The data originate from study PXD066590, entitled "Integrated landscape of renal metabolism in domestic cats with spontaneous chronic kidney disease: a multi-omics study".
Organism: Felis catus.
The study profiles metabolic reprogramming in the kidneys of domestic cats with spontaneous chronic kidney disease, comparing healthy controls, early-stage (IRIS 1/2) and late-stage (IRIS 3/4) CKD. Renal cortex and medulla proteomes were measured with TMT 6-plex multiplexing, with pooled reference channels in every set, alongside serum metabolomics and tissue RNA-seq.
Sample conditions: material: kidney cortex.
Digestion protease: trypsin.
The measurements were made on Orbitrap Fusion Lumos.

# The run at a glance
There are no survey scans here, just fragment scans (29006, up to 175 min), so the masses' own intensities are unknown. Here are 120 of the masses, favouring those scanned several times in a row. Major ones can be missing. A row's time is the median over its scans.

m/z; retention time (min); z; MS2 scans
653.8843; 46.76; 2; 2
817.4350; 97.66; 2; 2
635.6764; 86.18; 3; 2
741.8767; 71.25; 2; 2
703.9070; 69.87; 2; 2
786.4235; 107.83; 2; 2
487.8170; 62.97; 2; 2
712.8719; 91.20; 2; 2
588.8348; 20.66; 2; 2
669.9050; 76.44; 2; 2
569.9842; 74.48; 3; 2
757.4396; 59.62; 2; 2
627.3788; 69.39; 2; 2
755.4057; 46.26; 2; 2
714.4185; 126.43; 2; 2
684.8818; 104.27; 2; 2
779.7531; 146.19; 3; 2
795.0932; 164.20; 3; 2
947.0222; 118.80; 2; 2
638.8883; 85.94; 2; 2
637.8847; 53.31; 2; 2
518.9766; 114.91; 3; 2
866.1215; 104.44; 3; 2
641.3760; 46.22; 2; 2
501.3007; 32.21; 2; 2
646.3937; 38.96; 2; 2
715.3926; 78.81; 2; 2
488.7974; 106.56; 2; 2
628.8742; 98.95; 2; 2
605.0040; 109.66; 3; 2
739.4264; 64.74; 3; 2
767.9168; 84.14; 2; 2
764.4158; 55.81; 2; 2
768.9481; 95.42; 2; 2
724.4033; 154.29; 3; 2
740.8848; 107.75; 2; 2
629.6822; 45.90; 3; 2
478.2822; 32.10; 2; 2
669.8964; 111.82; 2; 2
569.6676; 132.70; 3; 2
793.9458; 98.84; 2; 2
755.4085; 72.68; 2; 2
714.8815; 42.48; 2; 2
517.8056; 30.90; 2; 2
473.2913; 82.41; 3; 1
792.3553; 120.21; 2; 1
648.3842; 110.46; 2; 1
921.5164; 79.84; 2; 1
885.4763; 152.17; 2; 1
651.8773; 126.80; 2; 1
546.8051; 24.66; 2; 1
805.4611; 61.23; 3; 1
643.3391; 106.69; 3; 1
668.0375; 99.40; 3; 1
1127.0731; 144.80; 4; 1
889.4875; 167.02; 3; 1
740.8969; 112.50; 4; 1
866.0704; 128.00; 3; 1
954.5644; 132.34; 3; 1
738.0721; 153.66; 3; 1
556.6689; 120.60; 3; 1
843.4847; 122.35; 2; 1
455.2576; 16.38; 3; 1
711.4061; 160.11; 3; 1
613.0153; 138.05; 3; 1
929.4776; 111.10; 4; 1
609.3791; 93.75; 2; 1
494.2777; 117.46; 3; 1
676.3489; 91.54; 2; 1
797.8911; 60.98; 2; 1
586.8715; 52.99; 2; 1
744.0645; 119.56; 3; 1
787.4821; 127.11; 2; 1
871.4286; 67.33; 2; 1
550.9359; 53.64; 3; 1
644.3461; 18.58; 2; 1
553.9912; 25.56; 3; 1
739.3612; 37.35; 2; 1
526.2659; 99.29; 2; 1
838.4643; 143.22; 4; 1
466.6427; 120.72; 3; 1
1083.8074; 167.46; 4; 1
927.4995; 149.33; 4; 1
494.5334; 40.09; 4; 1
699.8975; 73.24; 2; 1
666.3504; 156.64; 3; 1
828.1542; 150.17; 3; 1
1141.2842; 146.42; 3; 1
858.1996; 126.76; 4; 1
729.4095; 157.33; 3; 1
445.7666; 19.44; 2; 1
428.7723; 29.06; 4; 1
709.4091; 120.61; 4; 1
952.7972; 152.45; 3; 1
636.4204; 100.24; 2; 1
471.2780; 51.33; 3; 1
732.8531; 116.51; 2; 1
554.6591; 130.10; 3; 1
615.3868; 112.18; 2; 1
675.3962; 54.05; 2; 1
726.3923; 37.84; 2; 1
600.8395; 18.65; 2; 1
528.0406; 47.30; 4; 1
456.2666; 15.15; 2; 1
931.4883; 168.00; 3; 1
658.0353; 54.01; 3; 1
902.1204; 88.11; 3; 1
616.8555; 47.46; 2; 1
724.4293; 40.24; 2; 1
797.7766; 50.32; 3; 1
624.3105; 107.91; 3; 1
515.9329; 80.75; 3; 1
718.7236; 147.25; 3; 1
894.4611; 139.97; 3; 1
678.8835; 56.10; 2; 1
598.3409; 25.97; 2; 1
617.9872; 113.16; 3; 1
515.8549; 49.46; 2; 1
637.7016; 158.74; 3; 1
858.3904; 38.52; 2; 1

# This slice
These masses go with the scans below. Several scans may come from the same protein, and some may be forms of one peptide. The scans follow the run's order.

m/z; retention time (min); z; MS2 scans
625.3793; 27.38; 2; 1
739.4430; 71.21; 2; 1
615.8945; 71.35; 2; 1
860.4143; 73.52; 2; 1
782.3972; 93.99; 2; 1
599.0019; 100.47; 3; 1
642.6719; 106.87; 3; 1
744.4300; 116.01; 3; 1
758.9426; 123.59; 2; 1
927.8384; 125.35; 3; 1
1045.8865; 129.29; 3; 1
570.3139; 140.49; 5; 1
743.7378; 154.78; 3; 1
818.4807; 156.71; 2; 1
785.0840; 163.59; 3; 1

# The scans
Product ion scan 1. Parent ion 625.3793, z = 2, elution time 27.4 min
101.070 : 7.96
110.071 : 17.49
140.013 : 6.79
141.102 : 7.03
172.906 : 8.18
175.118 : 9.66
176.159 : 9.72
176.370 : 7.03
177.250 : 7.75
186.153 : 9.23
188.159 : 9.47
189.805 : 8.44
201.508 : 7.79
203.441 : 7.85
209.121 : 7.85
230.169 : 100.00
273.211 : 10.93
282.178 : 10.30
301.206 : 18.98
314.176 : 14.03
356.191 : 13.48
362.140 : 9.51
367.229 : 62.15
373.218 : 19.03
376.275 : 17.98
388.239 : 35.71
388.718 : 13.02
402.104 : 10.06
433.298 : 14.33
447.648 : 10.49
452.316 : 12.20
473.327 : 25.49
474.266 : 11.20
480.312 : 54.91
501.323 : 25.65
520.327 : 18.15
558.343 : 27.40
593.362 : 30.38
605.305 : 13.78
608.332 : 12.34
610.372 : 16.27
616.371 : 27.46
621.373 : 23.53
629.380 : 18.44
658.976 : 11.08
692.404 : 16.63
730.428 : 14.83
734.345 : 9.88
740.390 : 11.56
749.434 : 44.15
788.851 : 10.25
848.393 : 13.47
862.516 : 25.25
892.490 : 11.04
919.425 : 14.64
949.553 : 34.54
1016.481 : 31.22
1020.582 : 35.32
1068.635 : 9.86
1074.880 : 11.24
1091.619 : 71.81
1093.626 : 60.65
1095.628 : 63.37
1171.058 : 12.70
Candidates:
#1 (+229.16)-ASIGATSGK(+229.16) (very high)
Source protein: Citramalyl-CoA lyase (CLYBL, A0ABI7WN51)
Labelled peaks:
230.169	intact tag
273.211	a1
301.206	b1
376.275	y1
388.239	b2
433.298	y2
473.327	a3
501.323	b3
520.327	y3
558.343	b4
616.371	precursor-H2O++
621.373	y4
629.380	b5
730.428	b6
749.434	y6
862.516	y7
949.553	y8

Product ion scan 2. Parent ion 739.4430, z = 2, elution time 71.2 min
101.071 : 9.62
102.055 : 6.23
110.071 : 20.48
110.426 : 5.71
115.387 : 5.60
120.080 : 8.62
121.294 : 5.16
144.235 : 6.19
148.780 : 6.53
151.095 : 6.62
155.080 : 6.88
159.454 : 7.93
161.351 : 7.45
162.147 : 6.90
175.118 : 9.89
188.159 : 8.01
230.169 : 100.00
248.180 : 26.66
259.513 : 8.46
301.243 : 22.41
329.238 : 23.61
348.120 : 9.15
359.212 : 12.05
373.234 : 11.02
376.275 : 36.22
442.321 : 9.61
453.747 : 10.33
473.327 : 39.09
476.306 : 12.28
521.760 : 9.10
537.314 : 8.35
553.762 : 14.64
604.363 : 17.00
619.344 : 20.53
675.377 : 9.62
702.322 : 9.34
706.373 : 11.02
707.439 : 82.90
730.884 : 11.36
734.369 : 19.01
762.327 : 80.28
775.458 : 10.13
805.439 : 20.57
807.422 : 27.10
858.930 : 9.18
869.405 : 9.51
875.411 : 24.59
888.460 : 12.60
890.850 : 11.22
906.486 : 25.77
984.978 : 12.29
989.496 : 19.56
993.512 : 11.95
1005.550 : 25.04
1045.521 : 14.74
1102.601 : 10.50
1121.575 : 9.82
Candidates:
#1 (+229.16)-GGNTFTVVPK(+229.16) (very high)
Source protein: Anaphase-promoting complex subunit 2 (TMEM210, A0ABI8AL07)
Labelled peaks:
120.080	imm F
230.169	intact tag
376.275	y1
473.327	y2
706.373	b5
807.422	b6
888.460	b7-H2O
906.486	b7
1005.550	b8
1102.601	b9

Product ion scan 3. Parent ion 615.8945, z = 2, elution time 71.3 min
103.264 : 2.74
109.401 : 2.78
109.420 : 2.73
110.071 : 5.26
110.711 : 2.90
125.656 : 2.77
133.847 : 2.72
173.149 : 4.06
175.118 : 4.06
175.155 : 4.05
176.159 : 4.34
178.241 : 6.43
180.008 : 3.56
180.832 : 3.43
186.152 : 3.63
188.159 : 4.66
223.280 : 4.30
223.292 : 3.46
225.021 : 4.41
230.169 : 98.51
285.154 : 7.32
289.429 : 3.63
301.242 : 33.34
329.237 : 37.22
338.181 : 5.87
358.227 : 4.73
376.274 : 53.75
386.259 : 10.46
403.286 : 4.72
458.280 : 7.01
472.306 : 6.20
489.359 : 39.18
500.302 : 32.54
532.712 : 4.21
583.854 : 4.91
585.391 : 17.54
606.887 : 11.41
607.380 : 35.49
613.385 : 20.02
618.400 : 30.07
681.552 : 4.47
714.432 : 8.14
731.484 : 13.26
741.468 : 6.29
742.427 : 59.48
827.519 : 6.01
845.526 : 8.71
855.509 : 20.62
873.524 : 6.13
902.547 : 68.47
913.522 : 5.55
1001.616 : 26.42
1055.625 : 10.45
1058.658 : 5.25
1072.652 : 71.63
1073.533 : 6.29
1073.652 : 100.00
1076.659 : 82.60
Candidates:
#1 (+229.16)-VGNIEIK(+229.16) (very high)
Source protein: Actin-related protein 2 (CORO2B, A0ABI7XA77)
Labelled peaks:
230.169	intact tag
285.154	int. GNI
301.242	a1
329.237	b1
376.274	y1
386.259	b2
472.306	a3
489.359	y2
500.302	b3
585.391	a4
606.887	precursor-H2O++
607.380	precursor-NH3++
613.385	b4
618.400	y3
714.432	a5
731.484	y4
742.427	b5
827.519	y5-H2O
845.526	y5
855.509	b6
902.547	y6

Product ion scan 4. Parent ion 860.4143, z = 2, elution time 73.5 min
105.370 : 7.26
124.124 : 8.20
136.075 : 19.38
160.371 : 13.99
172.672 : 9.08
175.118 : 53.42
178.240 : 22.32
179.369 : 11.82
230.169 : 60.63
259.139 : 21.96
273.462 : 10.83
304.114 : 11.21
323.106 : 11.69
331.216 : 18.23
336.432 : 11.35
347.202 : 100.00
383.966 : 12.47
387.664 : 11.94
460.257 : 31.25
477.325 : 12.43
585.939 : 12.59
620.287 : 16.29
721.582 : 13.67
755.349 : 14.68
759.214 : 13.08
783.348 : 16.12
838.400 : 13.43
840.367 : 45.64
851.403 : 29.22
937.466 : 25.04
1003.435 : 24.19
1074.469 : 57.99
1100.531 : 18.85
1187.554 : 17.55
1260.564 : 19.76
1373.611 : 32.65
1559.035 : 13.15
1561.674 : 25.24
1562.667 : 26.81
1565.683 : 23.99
Candidates:
#1 (+229.16)-TEC(+57.02)YGYALADATR (very high)
Source protein: Serine/threonine-protein phosphatase (PPP5C, A0ABI8A694)
Labelled peaks:
136.075	imm Y
175.118	y1
230.169	intact tag
259.139	y2-NH3
331.216	b1
347.202	y3
460.257	b2
620.287	b3
755.349	a4
783.348	b4
840.367	b5
851.403	precursor-H2O++
937.466	y9
1003.435	b6
1074.469	b7
1100.531	y10
1187.554	b8
1260.564	y11
1373.611	b10

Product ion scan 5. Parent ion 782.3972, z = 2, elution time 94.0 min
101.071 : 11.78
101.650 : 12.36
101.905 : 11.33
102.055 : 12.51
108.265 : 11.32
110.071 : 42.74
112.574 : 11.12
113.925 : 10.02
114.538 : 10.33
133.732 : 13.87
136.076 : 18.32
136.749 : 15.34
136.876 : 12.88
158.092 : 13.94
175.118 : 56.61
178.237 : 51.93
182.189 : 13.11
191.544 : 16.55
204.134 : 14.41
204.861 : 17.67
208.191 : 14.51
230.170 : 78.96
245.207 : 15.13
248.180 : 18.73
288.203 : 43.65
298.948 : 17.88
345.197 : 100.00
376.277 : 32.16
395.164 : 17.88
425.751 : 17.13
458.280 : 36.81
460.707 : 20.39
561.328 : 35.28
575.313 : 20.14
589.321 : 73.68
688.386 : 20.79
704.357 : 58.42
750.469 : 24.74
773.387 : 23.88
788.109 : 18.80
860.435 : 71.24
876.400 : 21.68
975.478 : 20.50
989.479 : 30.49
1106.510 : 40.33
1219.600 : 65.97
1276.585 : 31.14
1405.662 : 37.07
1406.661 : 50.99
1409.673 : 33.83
Candidates:
#1 (+229.16)-DLMVGDEASELR (very high)
Source protein: Actin-related protein 2 (CORO2B, A0ABI7XA77)
Labelled peaks:
102.055	imm E
158.092	y1-NH3
175.118	y1
230.170	intact tag
288.203	y2
345.197	b1
458.280	b2
561.328	a3
575.313	y5
589.321	b3
688.386	b4
704.357	y6
773.387	precursor-H2O++
860.435	b6
876.400	y8
975.478	y9
989.479	b7
1106.510	y10
1219.600	y11
1276.585	b10

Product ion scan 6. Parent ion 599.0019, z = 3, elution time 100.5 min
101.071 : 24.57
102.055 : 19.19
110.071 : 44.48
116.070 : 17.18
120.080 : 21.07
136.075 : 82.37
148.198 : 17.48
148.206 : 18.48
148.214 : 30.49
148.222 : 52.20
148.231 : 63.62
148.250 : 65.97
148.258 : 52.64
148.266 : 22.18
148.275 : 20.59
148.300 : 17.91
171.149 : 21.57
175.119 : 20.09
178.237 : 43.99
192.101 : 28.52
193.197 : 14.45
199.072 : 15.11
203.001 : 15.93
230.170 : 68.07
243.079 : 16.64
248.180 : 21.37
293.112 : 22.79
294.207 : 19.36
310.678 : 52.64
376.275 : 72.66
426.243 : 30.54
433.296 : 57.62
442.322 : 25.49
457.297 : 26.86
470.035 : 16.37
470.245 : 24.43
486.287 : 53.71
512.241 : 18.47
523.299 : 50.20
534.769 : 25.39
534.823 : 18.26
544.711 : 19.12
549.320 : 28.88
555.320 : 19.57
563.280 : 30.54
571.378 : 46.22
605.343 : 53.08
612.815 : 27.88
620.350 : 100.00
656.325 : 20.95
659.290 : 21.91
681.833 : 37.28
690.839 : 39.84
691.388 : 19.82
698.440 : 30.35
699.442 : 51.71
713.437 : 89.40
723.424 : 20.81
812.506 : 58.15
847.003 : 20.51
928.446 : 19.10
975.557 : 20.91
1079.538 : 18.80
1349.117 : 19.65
Candidates:
#1 (+229.16)-AAEVLVYEAPPPPGR (very high)
Source protein: Anaphase-promoting complex subunit 2 (TMEM210, A0ABI8AL07)
Labelled peaks:
102.055	imm E
136.075	imm Y
175.119	y1
230.170	intact tag
310.678	y6++
426.243	y4
523.299	y5
620.350	y6
691.388	y7
713.437	b5
812.506	b6

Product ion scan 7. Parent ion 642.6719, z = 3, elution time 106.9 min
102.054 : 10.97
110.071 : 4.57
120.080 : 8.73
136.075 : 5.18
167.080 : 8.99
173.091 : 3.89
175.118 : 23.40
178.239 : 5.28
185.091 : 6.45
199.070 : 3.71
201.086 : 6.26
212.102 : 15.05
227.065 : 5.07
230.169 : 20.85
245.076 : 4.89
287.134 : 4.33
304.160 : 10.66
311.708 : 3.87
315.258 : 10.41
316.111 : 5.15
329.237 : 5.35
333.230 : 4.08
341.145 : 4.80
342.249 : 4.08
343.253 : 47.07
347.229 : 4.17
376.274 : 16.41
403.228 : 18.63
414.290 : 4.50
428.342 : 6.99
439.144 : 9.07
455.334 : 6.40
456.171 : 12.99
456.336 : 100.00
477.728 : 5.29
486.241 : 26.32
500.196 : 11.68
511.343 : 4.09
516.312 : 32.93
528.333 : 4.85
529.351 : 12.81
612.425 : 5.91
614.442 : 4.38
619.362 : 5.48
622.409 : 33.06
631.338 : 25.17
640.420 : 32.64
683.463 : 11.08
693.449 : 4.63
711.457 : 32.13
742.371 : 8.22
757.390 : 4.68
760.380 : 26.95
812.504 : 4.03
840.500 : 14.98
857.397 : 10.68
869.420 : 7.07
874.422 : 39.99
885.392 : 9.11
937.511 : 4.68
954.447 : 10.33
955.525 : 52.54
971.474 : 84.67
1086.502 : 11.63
Candidates:
#1 (+229.16)-IIPSAEDPNEDIVER (very high)
Source protein: Joining chain of multimeric IgA and IgM (AK6, A0ABI7X8W1)
Labelled peaks:
102.054	imm E
167.080	int. PS-H2O
173.091	int. AE-CO
175.118	y1
185.091	int. PS
201.086	int. AE
212.102	int. PN
227.065	int. ED-H2O
230.169	intact tag
245.076	int. ED
287.134	y2-NH3
304.160	y2
315.258	a1
316.111	int. AED
341.145	int. PNE
343.253	b1
403.228	y3
428.342	a2
456.171	int. EDPN
456.336	b2
477.728	y8-NH3++
486.241	y8++
500.196	int. PSAED
516.312	y4
612.425	a4
622.409	b4-H2O
631.338	y5
640.420	b4
683.463	a5
693.449	b5-H2O
711.457	b5
742.371	y6-H2O
760.380	y6
812.504	a6
840.500	b6
857.397	y7-NH3
874.422	y7
937.511	b7-H2O
954.447	y8-NH3
955.525	b7
971.474	y8
1086.502	y9

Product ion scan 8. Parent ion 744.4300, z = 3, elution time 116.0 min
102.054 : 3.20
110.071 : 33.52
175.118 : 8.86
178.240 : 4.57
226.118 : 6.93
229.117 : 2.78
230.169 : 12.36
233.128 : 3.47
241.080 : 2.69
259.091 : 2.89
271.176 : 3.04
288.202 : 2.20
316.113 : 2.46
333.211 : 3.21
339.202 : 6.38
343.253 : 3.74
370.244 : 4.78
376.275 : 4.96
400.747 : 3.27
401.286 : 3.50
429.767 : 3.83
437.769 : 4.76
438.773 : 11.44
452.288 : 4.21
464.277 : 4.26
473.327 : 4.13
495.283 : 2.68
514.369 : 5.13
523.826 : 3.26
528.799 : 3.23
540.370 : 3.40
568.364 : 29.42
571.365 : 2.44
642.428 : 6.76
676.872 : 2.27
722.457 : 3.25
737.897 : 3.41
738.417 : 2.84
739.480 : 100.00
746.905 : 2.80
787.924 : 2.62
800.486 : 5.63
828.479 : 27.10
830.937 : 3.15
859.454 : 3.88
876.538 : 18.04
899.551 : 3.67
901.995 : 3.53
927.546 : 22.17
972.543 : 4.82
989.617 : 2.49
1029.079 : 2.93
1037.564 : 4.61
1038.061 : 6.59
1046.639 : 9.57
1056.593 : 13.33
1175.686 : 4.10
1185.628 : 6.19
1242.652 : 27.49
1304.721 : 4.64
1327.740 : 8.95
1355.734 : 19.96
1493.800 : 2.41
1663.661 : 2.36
Candidates: unknown

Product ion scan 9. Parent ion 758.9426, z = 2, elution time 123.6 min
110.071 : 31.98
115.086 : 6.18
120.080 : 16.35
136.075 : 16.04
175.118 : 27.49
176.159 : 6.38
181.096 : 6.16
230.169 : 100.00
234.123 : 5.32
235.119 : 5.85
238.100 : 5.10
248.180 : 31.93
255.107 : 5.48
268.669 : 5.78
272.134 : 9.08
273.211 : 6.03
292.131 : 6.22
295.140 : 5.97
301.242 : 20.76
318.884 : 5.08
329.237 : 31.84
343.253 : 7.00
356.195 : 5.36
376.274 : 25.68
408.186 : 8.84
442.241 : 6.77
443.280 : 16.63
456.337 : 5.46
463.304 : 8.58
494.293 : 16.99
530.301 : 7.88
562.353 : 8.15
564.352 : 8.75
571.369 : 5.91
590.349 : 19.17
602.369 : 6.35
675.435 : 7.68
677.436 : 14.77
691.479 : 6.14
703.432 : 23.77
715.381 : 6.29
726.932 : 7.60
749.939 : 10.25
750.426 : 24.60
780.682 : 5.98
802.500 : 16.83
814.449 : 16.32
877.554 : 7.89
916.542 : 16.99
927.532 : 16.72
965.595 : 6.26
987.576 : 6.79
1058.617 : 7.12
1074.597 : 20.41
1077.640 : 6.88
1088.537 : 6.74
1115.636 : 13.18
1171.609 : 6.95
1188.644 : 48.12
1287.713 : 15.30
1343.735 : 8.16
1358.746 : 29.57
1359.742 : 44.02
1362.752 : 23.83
Candidates:
#1 (+229.16)-VNFLVNAAGINR (very high)
Source protein: 3-ketoacyl-[acyl-carrier-protein] reductase beta subunit (CBR4, A0ABI7WR61)
Labelled peaks:
120.080	imm F
175.118	y1
230.169	intact tag
272.134	y2-NH3
301.242	a1
329.237	b1
442.241	y4-NH3
443.280	b2
530.301	y5
562.353	a3
590.349	b3
675.435	a4
703.432	b4
715.381	y7
749.939	precursor-H2O++
750.426	precursor-NH3++
802.500	b5
814.449	y8
916.542	b6
927.532	y9
987.576	b7
1058.617	b8
1074.597	y10
1115.636	b9
1171.609	y11-NH3
1188.644	y11

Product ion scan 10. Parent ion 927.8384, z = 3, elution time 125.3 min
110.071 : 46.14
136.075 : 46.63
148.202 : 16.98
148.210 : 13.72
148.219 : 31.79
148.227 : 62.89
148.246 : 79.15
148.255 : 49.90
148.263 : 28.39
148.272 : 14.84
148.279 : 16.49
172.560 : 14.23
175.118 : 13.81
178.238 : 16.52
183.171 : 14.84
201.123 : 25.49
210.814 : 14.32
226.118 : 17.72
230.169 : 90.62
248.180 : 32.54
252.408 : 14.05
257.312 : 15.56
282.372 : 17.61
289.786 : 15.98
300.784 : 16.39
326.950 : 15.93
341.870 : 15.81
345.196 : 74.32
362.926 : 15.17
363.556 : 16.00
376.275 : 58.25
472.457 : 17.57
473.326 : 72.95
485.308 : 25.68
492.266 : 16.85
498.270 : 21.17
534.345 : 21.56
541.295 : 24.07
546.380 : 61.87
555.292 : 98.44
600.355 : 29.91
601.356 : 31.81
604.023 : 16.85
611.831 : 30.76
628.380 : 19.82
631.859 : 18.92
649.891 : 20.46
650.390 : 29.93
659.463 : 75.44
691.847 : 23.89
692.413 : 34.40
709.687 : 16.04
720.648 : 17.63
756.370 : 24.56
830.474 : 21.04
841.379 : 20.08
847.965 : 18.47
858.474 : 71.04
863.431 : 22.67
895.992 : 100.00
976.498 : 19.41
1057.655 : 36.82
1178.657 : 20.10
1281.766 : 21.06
Candidates:
#1 (+229.16)-N(+0.98)GLLTEHNIC(+57.02)EVNGQNVIGLK(+229.16) (very high)
Source protein: PDZ domain-containing protein (SDCBP, A0ABI7WBG1)
Labelled peaks:
110.071	imm H
230.169	intact tag
345.196	b1
376.275	y1
498.270	b7++
546.380	y3
555.292	b8++
611.831	b9++
628.380	b4
659.463	y4
691.847	b10++
756.370	b11++
858.474	b6
1057.655	y8

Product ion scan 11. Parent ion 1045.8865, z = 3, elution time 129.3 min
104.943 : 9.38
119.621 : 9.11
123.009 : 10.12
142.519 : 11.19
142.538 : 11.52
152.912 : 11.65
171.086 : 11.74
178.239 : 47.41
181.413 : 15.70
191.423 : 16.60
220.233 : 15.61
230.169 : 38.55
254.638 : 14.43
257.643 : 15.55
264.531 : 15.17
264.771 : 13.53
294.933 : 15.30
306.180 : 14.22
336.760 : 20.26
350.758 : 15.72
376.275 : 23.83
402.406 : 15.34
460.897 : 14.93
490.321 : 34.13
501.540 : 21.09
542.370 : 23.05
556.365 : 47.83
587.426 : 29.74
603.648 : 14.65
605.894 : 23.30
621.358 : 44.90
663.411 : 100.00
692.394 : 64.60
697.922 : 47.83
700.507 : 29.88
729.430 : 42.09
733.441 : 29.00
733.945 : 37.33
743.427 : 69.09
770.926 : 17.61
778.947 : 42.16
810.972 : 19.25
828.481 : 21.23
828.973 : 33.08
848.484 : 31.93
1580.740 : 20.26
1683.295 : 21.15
Candidates:
#1 (+229.16)-K(+229.16)IPSLNVDC(+57.02)AVLDC(+57.02)EDGVAMNK(+229.16) (very high)
Source protein: Citramalyl-CoA lyase (CLYBL, A0ABI7WN51)
Labelled peaks:
230.169	intact tag
350.758	b2++
376.275	y1
490.321	y2
556.365	b6++
587.426	b1
605.894	b7++
621.358	y3
663.411	b8++
692.394	y4
700.507	b2
743.427	b9++
778.947	b10++
828.481	b11++
848.484	y6

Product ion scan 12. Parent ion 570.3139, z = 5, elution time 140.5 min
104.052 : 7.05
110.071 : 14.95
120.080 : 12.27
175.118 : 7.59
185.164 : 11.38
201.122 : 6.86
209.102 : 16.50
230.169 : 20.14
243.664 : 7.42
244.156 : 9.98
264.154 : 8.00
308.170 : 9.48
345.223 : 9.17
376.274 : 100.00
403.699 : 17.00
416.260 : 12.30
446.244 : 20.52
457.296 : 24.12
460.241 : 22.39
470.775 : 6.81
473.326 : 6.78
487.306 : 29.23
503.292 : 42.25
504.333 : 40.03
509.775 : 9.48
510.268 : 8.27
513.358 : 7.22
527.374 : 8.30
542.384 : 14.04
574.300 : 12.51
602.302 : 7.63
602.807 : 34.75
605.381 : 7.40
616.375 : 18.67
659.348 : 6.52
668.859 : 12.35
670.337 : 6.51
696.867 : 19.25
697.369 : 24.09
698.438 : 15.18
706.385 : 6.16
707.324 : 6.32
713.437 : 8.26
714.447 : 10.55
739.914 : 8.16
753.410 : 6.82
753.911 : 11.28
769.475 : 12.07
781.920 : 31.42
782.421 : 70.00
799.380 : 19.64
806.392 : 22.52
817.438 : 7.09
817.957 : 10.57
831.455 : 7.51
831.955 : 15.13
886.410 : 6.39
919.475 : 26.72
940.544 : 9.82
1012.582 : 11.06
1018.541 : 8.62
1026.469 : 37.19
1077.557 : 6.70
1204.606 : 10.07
Candidates:
#1 VIHDHFGIVEGLMTTVHAITATQK(+229.16) (high)
Source protein: Glyceraldehyde-3-phosphate dehydrogenase (GAPDH, Q9N2D5)
Labelled peaks:
104.052	imm M
110.071	imm H
120.080	imm F
185.164	a2
201.122	int. TV
209.102	int. HA
230.169	intact tag
244.156	y2-NH3++
308.170	int. VHA
376.274	y1
403.699	b7++
460.241	b8++
487.306	y2-NH3
504.333	y2
509.775	b9++
574.300	b10++
602.302	b5
602.807	b11++
605.381	y3
659.348	b12++
806.392	b7
919.475	b8
1018.541	b9
1077.557	b20-H2O++
1204.606	b11

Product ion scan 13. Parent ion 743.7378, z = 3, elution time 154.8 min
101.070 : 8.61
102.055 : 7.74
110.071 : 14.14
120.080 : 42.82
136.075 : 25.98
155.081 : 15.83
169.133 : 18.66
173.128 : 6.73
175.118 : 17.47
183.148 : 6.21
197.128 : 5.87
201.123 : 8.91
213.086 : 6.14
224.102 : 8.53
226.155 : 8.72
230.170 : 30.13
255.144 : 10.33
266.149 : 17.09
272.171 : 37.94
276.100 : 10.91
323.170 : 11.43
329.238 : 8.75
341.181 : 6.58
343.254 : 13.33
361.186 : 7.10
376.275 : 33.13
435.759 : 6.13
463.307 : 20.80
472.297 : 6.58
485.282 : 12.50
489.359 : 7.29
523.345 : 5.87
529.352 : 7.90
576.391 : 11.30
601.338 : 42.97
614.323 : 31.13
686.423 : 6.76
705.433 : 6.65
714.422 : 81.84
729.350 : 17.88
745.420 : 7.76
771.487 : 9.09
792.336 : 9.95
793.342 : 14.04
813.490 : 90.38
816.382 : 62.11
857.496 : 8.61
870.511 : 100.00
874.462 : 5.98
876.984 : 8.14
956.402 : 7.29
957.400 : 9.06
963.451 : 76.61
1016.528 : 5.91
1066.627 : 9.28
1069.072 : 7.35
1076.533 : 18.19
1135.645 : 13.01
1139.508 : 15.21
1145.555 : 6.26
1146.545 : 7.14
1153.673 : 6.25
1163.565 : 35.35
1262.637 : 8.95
Candidates:
#1 (+229.16)-LEELVGPVSLFSDENVPR (very high)
Source protein: MYB binding protein 1a (MYBBP1A, A0ABI8AC58)
Labelled peaks:
102.055	imm E
120.080	imm F
155.081	int. GP
169.133	int. PV-CO
173.128	int. SL-CO
175.118	y1
197.128	int. PV
201.123	int. SL
230.170	intact tag
255.144	y2-NH3
272.171	y2
341.181	int. GPVS
343.254	b1
472.297	b2
485.282	y4
601.338	b3
614.323	y5
686.423	a4
714.422	b4
729.350	y6
813.490	b5
816.382	y7
870.511	b6
963.451	y8
1066.627	b8
1076.533	y9
1135.645	b9-H2O
1145.555	y10-H2O
1146.545	y10-NH3
1153.673	b9
1163.565	y10
1262.637	y11

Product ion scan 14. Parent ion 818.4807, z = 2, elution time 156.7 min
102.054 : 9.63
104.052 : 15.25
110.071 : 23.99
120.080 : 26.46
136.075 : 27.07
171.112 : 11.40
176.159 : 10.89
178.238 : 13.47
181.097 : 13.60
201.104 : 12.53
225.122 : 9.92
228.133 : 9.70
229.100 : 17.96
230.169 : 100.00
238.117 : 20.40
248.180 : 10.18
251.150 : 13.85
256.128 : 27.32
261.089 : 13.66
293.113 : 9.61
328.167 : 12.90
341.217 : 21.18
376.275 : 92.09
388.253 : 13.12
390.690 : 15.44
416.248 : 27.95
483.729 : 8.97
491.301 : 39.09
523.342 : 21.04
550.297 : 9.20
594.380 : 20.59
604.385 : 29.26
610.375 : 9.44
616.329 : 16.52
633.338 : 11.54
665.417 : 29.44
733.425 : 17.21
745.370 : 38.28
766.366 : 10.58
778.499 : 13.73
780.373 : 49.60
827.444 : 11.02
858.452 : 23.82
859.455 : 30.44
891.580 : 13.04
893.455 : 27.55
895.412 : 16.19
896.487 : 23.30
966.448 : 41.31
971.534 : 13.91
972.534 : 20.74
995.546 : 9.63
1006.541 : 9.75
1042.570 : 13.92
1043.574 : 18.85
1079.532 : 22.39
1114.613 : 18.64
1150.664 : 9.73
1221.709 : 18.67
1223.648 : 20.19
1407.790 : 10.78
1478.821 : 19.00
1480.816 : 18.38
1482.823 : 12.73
Candidates:
#1 (+229.16)-WAEELIAAFK(+229.16) (very high)
Source protein: Citramalyl-CoA lyase (CLYBL, A0ABI7WN51)
Labelled peaks:
102.054	imm E
120.080	imm F
230.169	intact tag
376.275	y1
388.253	a1
416.248	b1
523.342	y2
594.380	y3
616.329	b3
665.417	y4
745.370	b4
778.499	y5
858.452	b5
891.580	y6
971.534	b6
1042.570	b7

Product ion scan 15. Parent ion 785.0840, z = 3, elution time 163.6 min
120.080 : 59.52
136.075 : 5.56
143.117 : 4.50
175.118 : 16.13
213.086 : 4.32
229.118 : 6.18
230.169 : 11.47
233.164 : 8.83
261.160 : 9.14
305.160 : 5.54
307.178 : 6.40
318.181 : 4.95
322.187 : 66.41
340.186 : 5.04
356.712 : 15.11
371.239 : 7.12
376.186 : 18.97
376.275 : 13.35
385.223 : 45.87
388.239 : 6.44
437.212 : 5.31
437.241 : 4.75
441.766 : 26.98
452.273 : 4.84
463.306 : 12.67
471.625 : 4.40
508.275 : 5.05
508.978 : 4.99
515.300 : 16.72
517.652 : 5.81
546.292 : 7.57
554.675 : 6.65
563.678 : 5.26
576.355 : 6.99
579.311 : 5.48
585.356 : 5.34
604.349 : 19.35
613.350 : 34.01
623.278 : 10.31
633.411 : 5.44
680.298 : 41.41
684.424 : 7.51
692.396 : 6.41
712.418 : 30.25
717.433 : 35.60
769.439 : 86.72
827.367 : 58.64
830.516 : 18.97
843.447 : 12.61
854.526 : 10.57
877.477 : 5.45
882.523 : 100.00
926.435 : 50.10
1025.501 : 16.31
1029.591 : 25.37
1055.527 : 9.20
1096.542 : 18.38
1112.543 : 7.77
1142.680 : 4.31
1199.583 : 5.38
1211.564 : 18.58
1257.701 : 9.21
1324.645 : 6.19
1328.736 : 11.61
Candidates:
#1 (+229.16)-TGPQVGLFLDAVVFGGEDFR (very high)
Source protein: Citramalyl-CoA lyase (CLYBL, A0ABI7WN51)
Labelled peaks:
120.080	imm F
175.118	y1
229.118	int. LD
230.169	intact tag
233.164	int. LF-CO
261.160	int. LF
305.160	y2-NH3
318.181	int. GLF
322.187	y2
376.186	int. FLD
388.239	b2
437.212	y3
585.356	a4
613.350	b4
623.278	y5
680.298	y6
684.424	a5
712.418	b5
769.439	b6
827.367	y7
854.526	a7
882.523	b7
926.435	y8
1025.501	y9
1029.591	b8
1096.542	y10
1142.680	b9
1211.564	y11
1257.701	b10
1324.645	y12
1328.736	b11

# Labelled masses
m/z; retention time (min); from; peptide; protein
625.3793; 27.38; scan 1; (+229.16)-ASIGATSGK(+229.16); CLYBL
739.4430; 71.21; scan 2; (+229.16)-GGNTFTVVPK(+229.16); TMEM210
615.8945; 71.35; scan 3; (+229.16)-VGNIEIK(+229.16); CORO2B
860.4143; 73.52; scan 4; (+229.16)-TEC(+57.02)YGYALADATR; PPP5C
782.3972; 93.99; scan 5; (+229.16)-DLMVGDEASELR; CORO2B
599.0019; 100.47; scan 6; (+229.16)-AAEVLVYEAPPPPGR; TMEM210
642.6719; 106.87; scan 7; (+229.16)-IIPSAEDPNEDIVER; AK6
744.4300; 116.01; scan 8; unknown; -
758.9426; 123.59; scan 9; (+229.16)-VNFLVNAAGINR; CBR4
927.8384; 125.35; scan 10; (+229.16)-N(+0.98)GLLTEHNIC(+57.02)EVNGQNVIGLK(+229.16); SDCBP
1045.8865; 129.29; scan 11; (+229.16)-K(+229.16)IPSLNVDC(+57.02)AVLDC(+57.02)EDGVAMNK(+229.16); CLYBL
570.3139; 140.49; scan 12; VIHDHFGIVEGLMTTVHAITATQK(+229.16); GAPDH
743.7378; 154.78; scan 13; (+229.16)-LEELVGPVSLFSDENVPR; MYBBP1A
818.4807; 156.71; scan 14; (+229.16)-WAEELIAAFK(+229.16); CLYBL
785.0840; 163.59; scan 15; (+229.16)-TGPQVGLFLDAVVFGGEDFR; CLYBL

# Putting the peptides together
- Scans 1, 11, 14 and 15: 4 peptides of Citramalyl-CoA lyase (CLYBL, A0ABI7WN51). These scans cover residues 152-173, 280-308 and 384-393 of its 431 residues.
- Scans 2 and 6: 2 peptides of Anaphase-promoting complex subunit 2 (TMEM210, A0ABI8AL07). These scans cover residues 148-162 and 531-540 of its 1642 residues.
- Scans 3 and 5: 2 peptides of Actin-related protein 2 (CORO2B, A0ABI7XA77). These scans cover residues 102-120 of its 449 residues.